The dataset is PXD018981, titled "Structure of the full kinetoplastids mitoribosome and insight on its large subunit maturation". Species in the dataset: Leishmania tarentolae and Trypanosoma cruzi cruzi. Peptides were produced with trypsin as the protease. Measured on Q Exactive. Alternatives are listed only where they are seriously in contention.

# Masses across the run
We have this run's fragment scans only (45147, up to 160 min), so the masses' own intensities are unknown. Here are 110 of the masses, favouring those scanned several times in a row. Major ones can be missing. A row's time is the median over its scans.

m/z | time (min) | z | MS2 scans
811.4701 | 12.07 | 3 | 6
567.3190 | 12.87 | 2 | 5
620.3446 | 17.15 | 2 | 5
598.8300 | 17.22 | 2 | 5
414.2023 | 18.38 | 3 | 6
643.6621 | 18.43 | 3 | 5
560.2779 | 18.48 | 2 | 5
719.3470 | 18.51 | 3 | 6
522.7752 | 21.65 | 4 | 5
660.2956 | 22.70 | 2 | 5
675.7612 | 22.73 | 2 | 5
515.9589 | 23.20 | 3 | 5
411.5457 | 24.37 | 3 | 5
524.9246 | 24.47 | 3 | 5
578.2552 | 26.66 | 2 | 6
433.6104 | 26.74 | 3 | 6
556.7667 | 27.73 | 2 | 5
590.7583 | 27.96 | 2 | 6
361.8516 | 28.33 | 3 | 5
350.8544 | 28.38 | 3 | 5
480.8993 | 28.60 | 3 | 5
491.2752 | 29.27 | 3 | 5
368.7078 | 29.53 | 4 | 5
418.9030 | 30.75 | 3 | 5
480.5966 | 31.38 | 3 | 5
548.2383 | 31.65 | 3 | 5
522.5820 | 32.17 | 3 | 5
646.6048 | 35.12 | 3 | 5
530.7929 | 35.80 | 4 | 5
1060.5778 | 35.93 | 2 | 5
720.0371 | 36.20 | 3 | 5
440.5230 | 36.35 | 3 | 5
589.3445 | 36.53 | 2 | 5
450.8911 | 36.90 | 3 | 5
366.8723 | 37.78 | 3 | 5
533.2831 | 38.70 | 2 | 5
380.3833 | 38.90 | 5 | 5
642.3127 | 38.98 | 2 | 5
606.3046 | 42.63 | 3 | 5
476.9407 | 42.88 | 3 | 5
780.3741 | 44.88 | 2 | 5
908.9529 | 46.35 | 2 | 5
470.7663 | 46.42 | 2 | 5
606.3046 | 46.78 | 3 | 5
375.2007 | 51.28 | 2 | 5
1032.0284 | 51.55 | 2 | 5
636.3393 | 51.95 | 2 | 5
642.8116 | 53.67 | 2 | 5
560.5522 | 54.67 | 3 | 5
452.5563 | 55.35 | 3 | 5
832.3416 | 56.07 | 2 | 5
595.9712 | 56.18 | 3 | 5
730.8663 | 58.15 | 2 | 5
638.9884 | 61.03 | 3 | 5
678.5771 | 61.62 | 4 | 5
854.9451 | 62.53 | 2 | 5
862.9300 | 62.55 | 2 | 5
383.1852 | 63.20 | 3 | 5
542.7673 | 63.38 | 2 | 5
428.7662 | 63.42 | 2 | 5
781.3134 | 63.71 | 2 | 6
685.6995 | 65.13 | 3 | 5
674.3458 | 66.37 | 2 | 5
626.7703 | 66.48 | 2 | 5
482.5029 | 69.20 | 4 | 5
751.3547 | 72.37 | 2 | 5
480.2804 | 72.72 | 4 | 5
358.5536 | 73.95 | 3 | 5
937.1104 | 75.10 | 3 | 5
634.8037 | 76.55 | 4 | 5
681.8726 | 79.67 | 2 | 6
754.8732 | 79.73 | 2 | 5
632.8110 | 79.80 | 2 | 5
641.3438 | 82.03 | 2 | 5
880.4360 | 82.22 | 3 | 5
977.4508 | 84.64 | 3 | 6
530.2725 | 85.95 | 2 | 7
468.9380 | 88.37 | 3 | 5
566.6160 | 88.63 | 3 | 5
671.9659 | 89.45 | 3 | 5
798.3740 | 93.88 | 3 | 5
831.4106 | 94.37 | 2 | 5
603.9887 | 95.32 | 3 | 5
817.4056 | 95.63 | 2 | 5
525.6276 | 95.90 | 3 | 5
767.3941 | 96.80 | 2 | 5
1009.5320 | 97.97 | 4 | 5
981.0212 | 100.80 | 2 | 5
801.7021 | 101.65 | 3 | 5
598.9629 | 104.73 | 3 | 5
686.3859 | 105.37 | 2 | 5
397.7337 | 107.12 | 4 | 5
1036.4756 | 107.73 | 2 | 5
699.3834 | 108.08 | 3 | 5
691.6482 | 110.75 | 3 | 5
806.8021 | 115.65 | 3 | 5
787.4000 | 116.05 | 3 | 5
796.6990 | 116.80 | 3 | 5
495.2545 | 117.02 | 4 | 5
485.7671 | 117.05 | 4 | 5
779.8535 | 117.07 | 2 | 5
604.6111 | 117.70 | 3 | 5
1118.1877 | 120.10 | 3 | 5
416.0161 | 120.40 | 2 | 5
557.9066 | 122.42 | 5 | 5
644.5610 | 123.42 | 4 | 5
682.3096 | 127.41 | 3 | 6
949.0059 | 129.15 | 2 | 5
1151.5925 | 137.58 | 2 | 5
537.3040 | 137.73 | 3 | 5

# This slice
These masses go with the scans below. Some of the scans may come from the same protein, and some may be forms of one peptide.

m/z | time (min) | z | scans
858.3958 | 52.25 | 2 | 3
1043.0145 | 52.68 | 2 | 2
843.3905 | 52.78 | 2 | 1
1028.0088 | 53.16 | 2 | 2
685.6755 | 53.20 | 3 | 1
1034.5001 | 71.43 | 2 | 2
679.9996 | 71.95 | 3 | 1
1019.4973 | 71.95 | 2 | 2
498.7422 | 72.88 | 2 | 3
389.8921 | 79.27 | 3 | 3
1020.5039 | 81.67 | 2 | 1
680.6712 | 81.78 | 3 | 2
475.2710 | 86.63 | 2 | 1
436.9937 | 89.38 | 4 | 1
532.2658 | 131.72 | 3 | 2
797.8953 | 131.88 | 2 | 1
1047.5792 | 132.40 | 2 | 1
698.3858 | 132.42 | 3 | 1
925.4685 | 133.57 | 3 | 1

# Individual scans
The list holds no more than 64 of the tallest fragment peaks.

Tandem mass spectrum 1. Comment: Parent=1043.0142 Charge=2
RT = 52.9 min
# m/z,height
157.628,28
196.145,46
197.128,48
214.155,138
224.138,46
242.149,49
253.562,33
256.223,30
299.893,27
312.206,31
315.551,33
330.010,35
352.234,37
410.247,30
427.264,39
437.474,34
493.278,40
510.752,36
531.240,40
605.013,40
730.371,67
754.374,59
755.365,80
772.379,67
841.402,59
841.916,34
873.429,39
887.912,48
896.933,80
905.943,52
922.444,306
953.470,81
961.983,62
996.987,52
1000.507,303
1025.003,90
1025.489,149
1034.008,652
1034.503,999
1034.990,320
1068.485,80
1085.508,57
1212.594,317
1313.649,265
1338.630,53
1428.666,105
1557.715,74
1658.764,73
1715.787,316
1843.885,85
Labelled peaks: 730.371 y7; 1000.507 y9 +NR; 1212.594 y11 +PD; 1313.649 y12 +T; 1428.666 y13 +D; 1557.715 y14 +E; 1658.764 y15 +T; 1715.787 y16 +G; 1843.885 y17 +K; 922.444 y17^2; 242.149 b2 +QI; 427.264 b4 +KG; 772.379 b7 +TED; 873.429 b8 +T; 1085.508 b10 +PD; 841.402 b15^2; 961.983 b17^2 +QI; 224.138 b2-H2O; 352.234 b3-H2O; 410.247 b4-NH3; 754.374 b7-H2O; 755.365 b7-NH3; 953.470 b9-NH3; 1068.485 b10-NH3; 1338.630 b12-NH3; 896.933 b16-NH3^2; 996.987 b18-NH3^2; 214.155 a2; 1034.008 parent-H2O^2; 1034.503 parent-NH3^2
Candidates, best first:
#1 QIKGTEDTPDNRPQTQISG | almost certain

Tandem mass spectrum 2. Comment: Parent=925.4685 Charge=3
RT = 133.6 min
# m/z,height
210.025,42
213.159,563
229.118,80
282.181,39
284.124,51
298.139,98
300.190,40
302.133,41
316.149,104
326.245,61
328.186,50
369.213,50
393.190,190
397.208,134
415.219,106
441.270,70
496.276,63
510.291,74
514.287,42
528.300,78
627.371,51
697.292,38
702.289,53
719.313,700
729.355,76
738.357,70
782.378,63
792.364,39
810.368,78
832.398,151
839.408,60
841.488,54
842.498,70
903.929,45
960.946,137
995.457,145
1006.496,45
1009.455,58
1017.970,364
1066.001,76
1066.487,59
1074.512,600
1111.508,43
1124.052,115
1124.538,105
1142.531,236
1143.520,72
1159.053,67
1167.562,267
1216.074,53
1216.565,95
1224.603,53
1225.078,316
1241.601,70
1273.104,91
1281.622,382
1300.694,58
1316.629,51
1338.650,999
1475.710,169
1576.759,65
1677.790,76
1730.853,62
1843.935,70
Labelled peaks: 393.190 y3 +MSR; 719.313 y6 +PND; 832.398 y7 +I; 995.457 y8 +Y; 1142.531 y9 +F; 1241.601 y10 +V; 1338.650 y11 +P; 1475.710 y12 +H; 738.357 y12^2; 1576.759 y13 +T; 1677.790 y14 +T; 839.408 y14^2; 903.929 y15^2 +E; 960.946 y16^2 +N; 1017.970 y17^2 +N; 1074.512 y18^2 +L; 1124.052 y19^2 +V; 1167.562 y20^2 +S; 1225.078 y21^2 +D; 1281.622 y22^2 +L; 213.159 b2 +LV; 326.245 b3 +L; 441.270 b4 +D; 528.300 b5 +S; 627.371 b6 +V; 702.289 y6-NH3; 729.355 y12-H2O^2; 1009.455 y17-NH3^2; 1066.001 y18-NH3^2; 1159.053 y20-NH3^2; 1216.074 y21-H2O^2; 1216.565 y21-NH3^2; 1273.104 y22-NH3^2; 510.291 b5-H2O; 229.118 int LD; 282.181 int SVL-H2O; 284.124 int DSV-H2O; 298.139 int LDS-H2O; 300.190 int SVL; 302.133 int DSV; 316.149 int LDS; 328.186 int VLD; 415.219 int VLDS
Candidates, best first:
#1 LVLDSVLNNETTHPVFYIPNDMSR | almost certain

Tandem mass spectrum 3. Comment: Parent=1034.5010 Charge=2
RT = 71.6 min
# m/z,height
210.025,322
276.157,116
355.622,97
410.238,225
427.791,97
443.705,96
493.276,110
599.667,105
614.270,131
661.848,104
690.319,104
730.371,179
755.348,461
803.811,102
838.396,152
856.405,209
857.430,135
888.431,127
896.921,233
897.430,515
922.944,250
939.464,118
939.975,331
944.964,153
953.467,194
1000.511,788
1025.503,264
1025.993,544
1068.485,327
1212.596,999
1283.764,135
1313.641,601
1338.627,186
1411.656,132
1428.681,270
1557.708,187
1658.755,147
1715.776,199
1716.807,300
Compared with scan 1, this peptide measures about 17.03 Da lighter. Recurring here: that scan's y7, y9, y11, y12, y13, y14, y15 and y16. Shifted by that mass: that scan's b4 to 410.238, b7 to 755.348, b8 to 856.405, b10 to 1068.485.
Labelled peaks: 276.157 y3 +ISG; 730.371 y7; 1000.511 y9 +NR; 1212.596 y11 +PD; 1313.641 y12 +T; 1428.681 y13 +D; 1557.708 y14 +E; 1658.755 y15 +T; 1715.776 y16 +G; 410.238 b4; 755.348 b7 +TED; 856.405 b8 +T; 953.467 b9 +P; 1068.485 b10 +D; 1338.627 b12 +NR; 896.921 b16^2; 1411.656 y13-NH3; 493.276 b5-H2O; 838.396 b8-H2O; 944.964 b17-NH3^2; 1025.503 parent-H2O^2; 1025.993 parent-NH3^2
Candidates, best first:
#1 [-17.0265]-QIKGTEDTPDNRPQTQISG | almost certain

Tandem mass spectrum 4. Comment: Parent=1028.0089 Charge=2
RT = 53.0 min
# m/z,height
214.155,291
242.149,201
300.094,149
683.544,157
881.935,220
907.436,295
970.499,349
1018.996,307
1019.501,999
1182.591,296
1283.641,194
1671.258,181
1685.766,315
Labelled peaks: 1182.591 y11; 1283.641 y12 +T; 1685.766 y16; 907.436 y17^2 +K; 242.149 b2 +QI; 970.499 b9; 881.935 b16-NH3^2; 214.155 a2; 1018.996 parent-H2O^2; 1019.501 parent-NH3^2
Candidates, best first:
#1 QIKGTEDTPDNRPQAQISG | highly likely

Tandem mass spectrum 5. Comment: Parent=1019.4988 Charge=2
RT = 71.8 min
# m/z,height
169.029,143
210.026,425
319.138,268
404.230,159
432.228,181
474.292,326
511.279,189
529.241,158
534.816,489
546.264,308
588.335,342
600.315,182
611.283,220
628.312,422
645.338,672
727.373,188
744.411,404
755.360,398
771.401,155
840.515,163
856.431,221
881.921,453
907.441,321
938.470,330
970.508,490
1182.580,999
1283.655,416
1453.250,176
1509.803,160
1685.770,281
Against scan 4, the neutral mass is about 17.02 Da lighter. The peaks in common include scan 4's y11, y12, y16 and y17^2.
Labelled peaks: 970.508 y9; 1182.580 y11 +PD; 1283.655 y12 +T; 1685.770 y16; 907.441 y17^2 +K; 511.279 b5; 755.360 b7 +ED; 881.921 b16^2; 938.470 b17^2 +I
Candidates, best first:
#1 [-17.0265]-QIKGTEDTPDNRPQAQISG | highly likely

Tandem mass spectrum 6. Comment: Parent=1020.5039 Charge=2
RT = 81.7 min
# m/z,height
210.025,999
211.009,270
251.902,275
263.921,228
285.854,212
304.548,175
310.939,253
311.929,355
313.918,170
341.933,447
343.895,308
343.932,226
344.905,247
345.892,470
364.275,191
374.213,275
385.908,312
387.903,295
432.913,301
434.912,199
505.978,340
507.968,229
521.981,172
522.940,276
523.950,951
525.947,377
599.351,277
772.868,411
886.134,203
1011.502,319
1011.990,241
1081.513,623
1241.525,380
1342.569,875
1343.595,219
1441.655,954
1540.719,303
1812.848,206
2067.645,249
Labelled peaks: 374.213 y3 +AQR; 1081.513 y9; 1241.525 y10 +C[+57.0215]; 1342.569 y11 +T; 1441.655 y12 +V; 1540.719 y13 +V; 1812.848 y16 +SNA; 599.351 b6; 1011.502 parent-H2O^2; 1011.990 parent-NH3^2
Candidates, best first:
#1 KVSNAVVTC[+57.0215]PAYFNDAQR | highly likely

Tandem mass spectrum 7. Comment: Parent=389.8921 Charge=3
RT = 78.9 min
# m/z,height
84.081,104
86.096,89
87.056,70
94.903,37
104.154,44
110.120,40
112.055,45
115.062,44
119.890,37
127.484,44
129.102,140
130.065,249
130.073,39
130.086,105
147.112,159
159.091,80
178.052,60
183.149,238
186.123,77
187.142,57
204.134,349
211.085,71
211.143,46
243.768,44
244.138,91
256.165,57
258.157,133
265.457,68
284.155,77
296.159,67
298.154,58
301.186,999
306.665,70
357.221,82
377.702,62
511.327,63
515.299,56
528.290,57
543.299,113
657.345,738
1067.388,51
Labelled peaks: 147.112 y1 +K; 204.134 y2 +G; 301.186 y3 +P; 511.327 y5 +PI; 256.165 y5^2; 244.138 b2 +SR; 357.221 b3 +L; 543.299 b4 +W; 657.345 b5 +N; 377.702 b6^2 +P; 129.102 y1-H2O; 130.086 y1-NH3; 186.123 y2-H2O; 183.149 int PI-CO; 211.143 int PI; 84.081 imm(K-NH3); 86.096 imm(L/I); 87.056 imm(N); 159.091 imm(W)
Candidates, best first:
#1 SRLWNPIPGK | almost certain

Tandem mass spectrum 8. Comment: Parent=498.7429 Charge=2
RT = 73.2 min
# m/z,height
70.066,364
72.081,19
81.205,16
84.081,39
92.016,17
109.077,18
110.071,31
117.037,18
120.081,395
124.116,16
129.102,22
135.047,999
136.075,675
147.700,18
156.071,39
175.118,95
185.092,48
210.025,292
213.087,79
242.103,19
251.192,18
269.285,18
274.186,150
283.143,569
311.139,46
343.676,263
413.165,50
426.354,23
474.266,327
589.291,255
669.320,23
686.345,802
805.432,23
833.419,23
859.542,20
Labelled peaks: 175.118 y1 +R; 274.186 y2 +V; 474.266 y4 +AE; 589.291 y5 +D; 686.345 y6 +P; 343.676 y6^2; 833.419 y7 +F; 311.139 b2 +YF; 669.320 y6-NH3; 283.143 a2; 185.092 int PD-CO; 213.087 int PD; 413.165 int PDAE; 70.066 imm(P); 72.081 imm(V); 120.081 imm(F); 136.075 imm(Y)
Candidates, best first:
#1 YFPDAEVR | almost certain

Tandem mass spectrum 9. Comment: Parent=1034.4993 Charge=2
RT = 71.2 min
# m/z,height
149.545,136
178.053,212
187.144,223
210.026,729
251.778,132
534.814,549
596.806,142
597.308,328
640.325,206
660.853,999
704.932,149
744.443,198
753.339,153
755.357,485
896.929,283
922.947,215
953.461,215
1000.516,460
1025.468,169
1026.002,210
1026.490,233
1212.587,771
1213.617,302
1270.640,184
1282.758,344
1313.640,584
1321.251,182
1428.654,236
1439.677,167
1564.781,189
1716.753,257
Same precursor as scan 3 and at about the same time. Shared peaks include that scan's b7, b9, b16^2, y9, y11, y12 and y13.
Labelled peaks: 1000.516 y9; 1212.587 y11 +PD; 1313.640 y12 +T; 1428.654 y13 +D; 640.325 b6; 755.357 b7 +D; 953.461 b9 +TP; 896.929 b16^2; 1026.002 parent-NH3^2
Candidates, best first:
#1 [-17.0265]-QIKGTEDTPDNRPQTQISG | highly likely

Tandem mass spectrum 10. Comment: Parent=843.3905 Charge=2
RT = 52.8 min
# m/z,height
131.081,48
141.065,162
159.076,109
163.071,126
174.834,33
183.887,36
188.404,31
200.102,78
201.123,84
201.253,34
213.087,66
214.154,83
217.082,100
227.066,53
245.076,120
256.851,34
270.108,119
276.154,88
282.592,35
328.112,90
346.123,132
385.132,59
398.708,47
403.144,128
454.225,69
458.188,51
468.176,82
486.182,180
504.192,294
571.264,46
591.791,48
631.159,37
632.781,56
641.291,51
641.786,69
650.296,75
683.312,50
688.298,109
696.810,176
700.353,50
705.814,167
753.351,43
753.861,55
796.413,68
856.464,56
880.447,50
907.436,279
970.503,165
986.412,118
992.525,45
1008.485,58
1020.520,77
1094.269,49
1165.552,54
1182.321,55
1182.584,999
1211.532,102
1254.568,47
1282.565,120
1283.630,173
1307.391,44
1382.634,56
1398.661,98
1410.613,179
Against scan 5, this peptide measures about 352.22 Da lighter. The peaks in common include that scan's y9, y11 and y12. Shifted by that mass, divided by the ion's charge: scan 5's b7 to 403.144 (b4 here), b16^2 to 705.814 (b13^2 here).
Labelled peaks: 163.071 y2 +SG; 276.154 y3 +I; 700.353 y7; 856.464 y8 +R; 970.503 y9 +N; 1182.584 y11 +PD; 591.791 y11^2; 1283.630 y12 +T; 1398.661 y13 +D; 159.076 b2 +GT; 403.144 b4 +ED; 504.192 b5 +T; 986.412 b9; 1211.532 b11 +PQ; 1282.565 b12 +A; 641.786 b12^2; 1410.613 b13 +Q; 705.814 b13^2; 1165.552 y11-NH3; 141.065 b2-H2O; 270.108 b3-H2O; 385.132 b4-H2O; 486.182 b5-H2O; 632.781 b12-H2O^2; 696.810 b13-H2O^2; 753.351 b14-H2O^2; 131.081 a2; 1254.568 a12; 1382.634 a13; 200.102 int QA; 201.123 int IS; 213.087 int PD; 217.082 int DT; 227.066 int ED-H2O; 245.076 int ED; 328.112 int TED-H2O; 346.123 int TED
Candidates, best first:
#1 GTEDTPDNRPQAQISG | almost certain

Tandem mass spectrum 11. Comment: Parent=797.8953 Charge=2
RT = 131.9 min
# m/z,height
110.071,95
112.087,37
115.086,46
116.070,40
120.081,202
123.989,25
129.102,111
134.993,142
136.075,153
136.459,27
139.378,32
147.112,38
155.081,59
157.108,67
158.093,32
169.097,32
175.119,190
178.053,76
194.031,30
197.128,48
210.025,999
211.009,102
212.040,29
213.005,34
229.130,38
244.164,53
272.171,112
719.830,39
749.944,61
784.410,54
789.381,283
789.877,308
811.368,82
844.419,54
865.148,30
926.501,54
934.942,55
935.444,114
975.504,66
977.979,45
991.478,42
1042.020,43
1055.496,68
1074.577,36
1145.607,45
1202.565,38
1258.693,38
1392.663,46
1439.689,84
Labelled peaks: 175.119 y1 +R; 784.410 y6; 719.830 y11^2; 811.368 b6; 1055.496 b8 +PF; 1202.565 b9 +F; 157.108 y1-H2O; 158.093 y1-NH3; 229.130 y2-NH3; 789.381 parent-NH3^2; 112.087 imm(R-NH3); 120.081 imm(F); 136.075 imm(Y); 789.877 parent-NH3^2 iso1
Candidates, best first:
#1 RSQEYFPFFFAR | highly likely

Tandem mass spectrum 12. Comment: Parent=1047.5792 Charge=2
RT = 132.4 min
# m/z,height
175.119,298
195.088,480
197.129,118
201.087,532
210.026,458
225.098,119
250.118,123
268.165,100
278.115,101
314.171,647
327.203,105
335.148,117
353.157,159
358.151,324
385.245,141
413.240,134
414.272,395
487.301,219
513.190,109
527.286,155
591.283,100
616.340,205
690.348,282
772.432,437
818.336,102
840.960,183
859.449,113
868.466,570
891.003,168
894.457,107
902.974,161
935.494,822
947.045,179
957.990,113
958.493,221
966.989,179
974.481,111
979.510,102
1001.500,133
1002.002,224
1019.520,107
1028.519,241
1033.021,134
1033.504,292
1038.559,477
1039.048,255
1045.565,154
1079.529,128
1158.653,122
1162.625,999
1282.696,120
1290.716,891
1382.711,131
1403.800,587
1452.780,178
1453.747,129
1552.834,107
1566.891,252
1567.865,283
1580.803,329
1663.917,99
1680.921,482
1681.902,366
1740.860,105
Labelled peaks: 175.119 y1 +R; 487.301 y4 +NVV; 616.340 y5 +E; 772.432 y7 +GV; 935.494 y8 +Y; 1162.625 y10 +NI; 1290.716 y11 +K; 1403.800 y12 +L; 1680.921 y14 +NY; 840.960 y14^2; 947.045 y16^2 +LV; 201.087 b2 +AE; 314.171 b3 +L; 413.240 b4 +V; 527.286 b5 +N; 690.348 b6 +Y; 1045.565 b9 +LKN; 1158.653 b10 +I; 385.245 a4; 1038.559 parent-NH3^2; 250.118 int NY-CO; 278.115 int NY; 327.203 int LVN
Candidates, best first:
#1 AELVNYLKNIYGVENVVR with an M+1 precursor | almost certain

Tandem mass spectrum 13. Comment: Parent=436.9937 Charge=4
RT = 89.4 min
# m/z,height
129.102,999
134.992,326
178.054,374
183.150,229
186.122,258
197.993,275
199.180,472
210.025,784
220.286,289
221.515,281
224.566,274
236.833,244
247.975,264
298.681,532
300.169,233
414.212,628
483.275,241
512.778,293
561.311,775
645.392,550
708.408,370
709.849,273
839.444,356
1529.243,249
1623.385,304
Labelled peaks: 708.408 y6; 839.444 y7 +M; 512.778 y9^2 +GK; 561.311 y10^2 +P; 300.169 b2 +LW; 414.212 b3 +N; 129.102 y1-H2O
Candidates, best first:
#1 LWNPIPGKMGYVNKK | highly likely

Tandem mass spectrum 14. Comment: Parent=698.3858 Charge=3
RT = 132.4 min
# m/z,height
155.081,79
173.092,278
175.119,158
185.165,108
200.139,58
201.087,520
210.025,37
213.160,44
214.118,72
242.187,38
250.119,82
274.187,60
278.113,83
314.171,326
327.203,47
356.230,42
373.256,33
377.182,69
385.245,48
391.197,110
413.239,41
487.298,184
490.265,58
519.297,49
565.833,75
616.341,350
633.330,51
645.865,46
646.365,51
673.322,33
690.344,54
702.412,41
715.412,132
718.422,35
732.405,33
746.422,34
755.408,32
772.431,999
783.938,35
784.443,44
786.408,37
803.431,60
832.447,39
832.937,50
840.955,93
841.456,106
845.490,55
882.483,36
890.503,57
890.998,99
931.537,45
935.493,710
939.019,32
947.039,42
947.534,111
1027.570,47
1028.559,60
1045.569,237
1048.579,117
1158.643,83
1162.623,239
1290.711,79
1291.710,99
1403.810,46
Labelled peaks: 175.119 y1 +R; 274.187 y2 +V; 373.256 y3 +V; 487.298 y4 +N; 616.341 y5 +E; 715.412 y6 +V; 772.431 y7 +G; 935.493 y8 +Y; 1048.579 y9 +I; 1162.623 y10 +N; 1290.711 y11 +K; 645.865 y11^2; 1403.810 y12 +L; 702.412 y12^2; 783.938 y13^2 +Y; 840.955 y14^2 +N; 947.039 y16^2 +LV; 201.087 b2 +AE; 314.171 b3 +L; 413.239 b4 +V; 690.344 b6 +NY; 803.431 b7 +L; 931.537 b8 +K; 1045.569 b9 +N; 1158.643 b10 +I; 356.230 y3-NH3; 755.408 y7-NH3; 832.447 y14-NH3^2; 673.322 b6-NH3; 786.408 b7-NH3; 1027.570 b9-H2O; 173.092 a2; 385.245 a4; 185.165 int LV-CO; 213.160 int LV; 214.118 int VN; 242.187 int LK; 250.119 int NY-CO; 278.113 int NY; 327.203 int LVN; 377.182 int VNY; 391.197 int NYL; 490.265 int LVNY; 646.365 y11^2 iso1; 784.443 y13^2 iso1; 841.456 y14^2 iso1; 1291.710 y11 iso1
Candidates, best first:
#1 AELVNYLKNIYGVENVVR | almost certain

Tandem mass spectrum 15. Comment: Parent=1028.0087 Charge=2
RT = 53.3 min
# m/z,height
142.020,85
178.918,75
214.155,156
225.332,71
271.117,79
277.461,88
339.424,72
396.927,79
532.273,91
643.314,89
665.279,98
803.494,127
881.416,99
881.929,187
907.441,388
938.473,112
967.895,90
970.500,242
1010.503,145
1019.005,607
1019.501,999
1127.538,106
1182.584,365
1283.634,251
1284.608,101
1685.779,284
Same precursor as scan 4 and at about the same time. Recurring here: scan 4's b9, y11, y12, y16 and y17^2.
Labelled peaks: 1182.584 y11; 1283.634 y12 +T; 1685.779 y16; 907.441 y17^2 +K; 970.500 b9; 881.416 b16-H2O^2; 881.929 b16-NH3^2; 938.473 b17-NH3^2; 214.155 a2; 1019.005 parent-H2O^2; 1019.501 parent-NH3^2
Candidates, best first:
#1 QIKGTEDTPDNRPQAQISG | highly likely

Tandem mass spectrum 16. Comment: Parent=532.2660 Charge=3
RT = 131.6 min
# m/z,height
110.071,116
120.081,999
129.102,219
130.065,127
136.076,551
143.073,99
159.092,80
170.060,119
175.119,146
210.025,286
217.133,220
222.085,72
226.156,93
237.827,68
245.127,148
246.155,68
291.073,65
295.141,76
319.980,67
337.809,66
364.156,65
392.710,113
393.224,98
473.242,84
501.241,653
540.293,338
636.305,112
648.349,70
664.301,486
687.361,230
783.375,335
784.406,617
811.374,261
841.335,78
The same neutral mass as scan 11, in a different charge state and at about the same time. The peaks in common include that scan's b6, y1 and y6.
Labelled peaks: 175.119 y1 +R; 246.155 y2 +A; 393.224 y3 +F; 540.293 y4 +F; 687.361 y5 +F; 784.406 y6 +P; 392.710 y6^2; 501.241 b4; 664.301 b5 +Y; 811.374 b6 +F; 636.305 a5; 783.375 a6; 217.133 int FP-CO; 245.127 int FP; 120.081 imm(F); 136.076 imm(Y)
Candidates, best first:
#1 RSQEYFPFFFAR | almost certain

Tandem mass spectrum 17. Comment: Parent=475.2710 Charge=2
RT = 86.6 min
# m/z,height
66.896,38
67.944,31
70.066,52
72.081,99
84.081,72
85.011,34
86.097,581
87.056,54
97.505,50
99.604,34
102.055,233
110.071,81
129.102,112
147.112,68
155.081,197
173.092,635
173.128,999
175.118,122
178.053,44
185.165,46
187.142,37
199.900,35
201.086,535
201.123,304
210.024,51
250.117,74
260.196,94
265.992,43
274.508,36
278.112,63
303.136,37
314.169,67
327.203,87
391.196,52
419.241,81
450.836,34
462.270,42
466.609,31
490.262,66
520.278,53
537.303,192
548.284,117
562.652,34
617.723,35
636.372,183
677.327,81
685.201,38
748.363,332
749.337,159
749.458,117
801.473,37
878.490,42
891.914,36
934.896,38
Against scan 14, this peptide measures about 1143.61 Da lighter. Recurring here: that scan's b2 and b3. Moved by the same mass: scan 14's y12 to 260.196 (y2 here).
Labelled peaks: 147.112 y1 +K; 260.196 y2 +L; 537.303 y4 +NY; 636.372 y5 +V; 749.458 y6 +L; 878.490 y7 +E; 201.086 b2 +AE; 314.169 b3 +L; 129.102 y1-H2O; 520.278 y4-NH3; 173.092 a2; 327.203 int LVN; 391.196 int NYL; 490.262 int LVNY; 72.081 imm(V); 84.081 imm(K-NH3); 86.097 imm(L/I); 87.056 imm(N); 102.055 imm(E)
Candidates, best first:
#1 AELVNYLK | almost certain
Likely co-fragmented peptide: SLAEEMLR (2+), giving 175.118 y1; 201.123 b2; 419.241 y3; 548.284 y4; 677.327 y5; 748.363 y6

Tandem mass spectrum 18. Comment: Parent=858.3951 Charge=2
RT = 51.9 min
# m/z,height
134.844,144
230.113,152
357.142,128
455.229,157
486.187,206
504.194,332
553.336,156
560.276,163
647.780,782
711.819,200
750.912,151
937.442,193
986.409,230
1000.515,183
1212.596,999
Against scan 1, the neutral mass is about 369.24 Da lighter. Recurring here: that scan's y9 and y11. Moved by the same mass: scan 1's b8 to 504.194 (b5 here).
Labelled peaks: 1000.515 y9; 1212.596 y11 +PD; 504.194 b5; 986.409 b9; 486.187 b5-H2O; 647.780 b12-H2O^2; 711.819 b13-H2O^2; 230.113 int QT
Candidates, best first:
#1 GTEDTPDNRPQTQISG | about even

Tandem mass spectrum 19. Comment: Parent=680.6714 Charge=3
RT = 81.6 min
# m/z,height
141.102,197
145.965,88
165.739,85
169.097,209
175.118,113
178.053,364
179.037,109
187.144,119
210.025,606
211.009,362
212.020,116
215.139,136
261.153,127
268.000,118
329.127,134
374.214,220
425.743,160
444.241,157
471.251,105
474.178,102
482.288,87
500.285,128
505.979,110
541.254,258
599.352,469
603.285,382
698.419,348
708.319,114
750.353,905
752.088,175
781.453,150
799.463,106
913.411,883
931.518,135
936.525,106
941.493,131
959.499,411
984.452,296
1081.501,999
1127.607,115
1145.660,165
Same neutral mass as scan 6, in a different charge state and at about the same time. Recurring here: that scan's b6, y3 and y9.
Labelled peaks: 175.118 y1 +R; 374.214 y3 +AQ; 603.285 y5 +ND; 750.353 y6 +F; 913.411 y7 +Y; 984.452 y8 +A; 1081.501 y9 +P; 541.254 y9^2; 500.285 b5; 599.352 b6 +V; 698.419 b7 +V; 799.463 b8 +T; 959.499 b9 +C[+57.0215]; 781.453 b8-H2O; 941.493 b9-H2O; 471.251 b9-H2O^2; 141.102 int PA-CO; 169.097 int PA; 329.127 int C[+57.0215]PA
Candidates, best first:
#1 KVSNAVVTC[+57.0215]PAYFNDAQR | almost certain

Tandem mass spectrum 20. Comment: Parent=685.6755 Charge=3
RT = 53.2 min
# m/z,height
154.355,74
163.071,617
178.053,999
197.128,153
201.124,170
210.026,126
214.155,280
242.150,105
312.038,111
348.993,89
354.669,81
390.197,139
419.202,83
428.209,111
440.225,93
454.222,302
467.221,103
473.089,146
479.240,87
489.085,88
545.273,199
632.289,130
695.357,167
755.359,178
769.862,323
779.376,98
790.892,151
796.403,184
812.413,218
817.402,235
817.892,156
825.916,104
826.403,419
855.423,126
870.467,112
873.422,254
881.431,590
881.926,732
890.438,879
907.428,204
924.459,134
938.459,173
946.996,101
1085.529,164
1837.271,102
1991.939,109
Relative to scan 10, this peptide measures about 369.24 Da heavier. Recurring here: that scan's y2. Shifted by that mass, divided by the ion's charge: that scan's b5 to 873.422 (b8 here), b12^2 to 826.403 (b15^2 here), b13^2 to 890.438 (b16^2 here).
Labelled peaks: 163.071 y2 +SG; 907.428 y17^2; 242.150 b2 +QI; 873.422 b8; 1085.529 b10 +PD; 790.892 b14^2; 826.403 b15^2 +A; 890.438 b16^2 +Q; 755.359 b7-NH3; 855.423 b8-H2O; 428.209 b8-H2O^2; 817.402 b15-H2O^2; 817.892 b15-NH3^2; 881.431 b16-H2O^2; 881.926 b16-NH3^2; 938.459 b17-NH3^2; 214.155 a2; 201.124 int IS
Candidates, best first:
#1 QIKGTEDTPDNRPQAQISG | highly likely

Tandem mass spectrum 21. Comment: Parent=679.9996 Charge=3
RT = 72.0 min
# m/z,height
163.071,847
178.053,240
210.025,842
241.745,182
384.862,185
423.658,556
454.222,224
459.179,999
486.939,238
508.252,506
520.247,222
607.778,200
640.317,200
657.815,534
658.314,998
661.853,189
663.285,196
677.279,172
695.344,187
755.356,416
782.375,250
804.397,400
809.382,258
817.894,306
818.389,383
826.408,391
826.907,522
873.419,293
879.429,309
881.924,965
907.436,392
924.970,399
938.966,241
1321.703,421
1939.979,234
Same neutral mass as scan 5, in a different charge state and at about the same time. Recurring here: scan 5's b7, b16^2 and y17^2.
Labelled peaks: 163.071 y2 +SG; 907.436 y17^2; 755.356 b7; 782.375 b14^2; 817.894 b15^2 +A; 881.924 b16^2 +Q; 809.382 b15-NH3^2; 873.419 b16-NH3^2; 818.389 b15^2 iso1
Candidates, best first:
#1 [-17.0265]-QIKGTEDTPDNRPQAQISG | highly likely

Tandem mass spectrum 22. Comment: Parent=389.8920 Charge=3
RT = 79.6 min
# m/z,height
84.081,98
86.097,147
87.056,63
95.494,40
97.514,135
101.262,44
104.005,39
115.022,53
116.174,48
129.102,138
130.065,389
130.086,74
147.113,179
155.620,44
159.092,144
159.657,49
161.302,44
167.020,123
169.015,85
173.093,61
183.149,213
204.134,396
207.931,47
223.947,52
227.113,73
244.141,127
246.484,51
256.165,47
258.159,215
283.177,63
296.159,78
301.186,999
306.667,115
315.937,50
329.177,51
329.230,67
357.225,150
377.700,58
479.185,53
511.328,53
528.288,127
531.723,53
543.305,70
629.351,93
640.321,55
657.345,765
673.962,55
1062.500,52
Same precursor as scan 7. Shared peaks include that scan's b4, b5, b6^2, y1, y2, y3, y5 and y5^2.
Labelled peaks: 147.113 y1 +K; 204.134 y2 +G; 301.186 y3 +P; 511.328 y5 +PI; 256.165 y5^2; 244.141 b2 +SR; 357.225 b3 +L; 543.305 b4 +W; 657.345 b5 +N; 329.177 b5^2; 377.700 b6^2 +P; 129.102 y1-H2O; 130.086 y1-NH3; 283.177 y3-H2O; 227.113 b2-NH3; 640.321 b5-NH3; 329.230 a3; 629.351 a5; 84.081 imm(K-NH3); 86.097 imm(L/I); 87.056 imm(N); 159.092 imm(W)
Candidates, best first:
#1 SRLWNPIPGK | almost certain

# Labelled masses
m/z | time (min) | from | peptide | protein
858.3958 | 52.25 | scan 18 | GTEDTPDNRPQTQISG (uncertain) | a variant or close relative of Ribosomal protein L23 (A0A7J6Y9U7), if the peptide is right
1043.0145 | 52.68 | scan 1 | QIKGTEDTPDNRPQTQISG | a variant or close relative of Ribosomal protein L23 (A0A7J6Y9U7)
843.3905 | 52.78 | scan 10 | GTEDTPDNRPQAQISG | Ribosomal protein L23 (A0A7J6Y9U7)
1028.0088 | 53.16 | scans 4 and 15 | QIKGTEDTPDNRPQAQISG | Ribosomal protein L23 (A0A7J6Y9U7)
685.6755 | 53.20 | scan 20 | QIKGTEDTPDNRPQAQISG | Ribosomal protein L23 (A0A7J6Y9U7)
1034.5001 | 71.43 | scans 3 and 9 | [-17.0265]-QIKGTEDTPDNRPQTQISG | a variant or close relative of Ribosomal protein L23 (A0A7J6Y9U7)
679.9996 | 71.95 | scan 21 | [-17.0265]-QIKGTEDTPDNRPQAQISG | Ribosomal protein L23 (A0A7J6Y9U7)
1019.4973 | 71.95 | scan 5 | [-17.0265]-QIKGTEDTPDNRPQAQISG | Ribosomal protein L23 (A0A7J6Y9U7)
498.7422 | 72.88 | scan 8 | YFPDAEVR | Ribosomal protein L23 (A0A7J6Y9U7)
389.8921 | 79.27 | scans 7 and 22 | SRLWNPIPGK | Ribosomal protein L23 (A0A7J6Y9U7)
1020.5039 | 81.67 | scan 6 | KVSNAVVTC[+57.0215]PAYFNDAQR | Heat shock 70-related protein 1, mitochondrial, putative (A0A640KMB0)
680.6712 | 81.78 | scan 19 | KVSNAVVTC[+57.0215]PAYFNDAQR | Heat shock 70-related protein 1, mitochondrial, putative (A0A640KMB0)
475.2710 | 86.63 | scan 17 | AELVNYLK | Ribosomal protein L23 (A0A7J6Y9U7)
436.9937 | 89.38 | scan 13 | LWNPIPGKMGYVNKK | Ribosomal protein L23 (A0A7J6Y9U7)
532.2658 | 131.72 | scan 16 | RSQEYFPFFFAR | Ribosomal protein L23 (A0A7J6Y9U7)
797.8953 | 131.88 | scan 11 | RSQEYFPFFFAR | Ribosomal protein L23 (A0A7J6Y9U7)
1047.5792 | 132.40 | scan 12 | AELVNYLKNIYGVENVVR with an M+1 precursor | Ribosomal protein L23 (A0A7J6Y9U7)
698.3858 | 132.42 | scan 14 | AELVNYLKNIYGVENVVR | Ribosomal protein L23 (A0A7J6Y9U7)
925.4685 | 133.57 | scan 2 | LVLDSVLNNETTHPVFYIPNDMSR | Ribosomal protein L23 (A0A7J6Y9U7)

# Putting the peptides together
- Scans 1, 2, 3, 4, 5, 7, 8, 9, 10, 11, 12, 13, 14, 15, 16, 17, 20, 21 and 22: 10 peptides of Ribosomal protein L23 (ECC02_003603, A0A7J6Y9U7, Trypanosoma cruzi) or of its close relatives. Scan 18 may belong here too.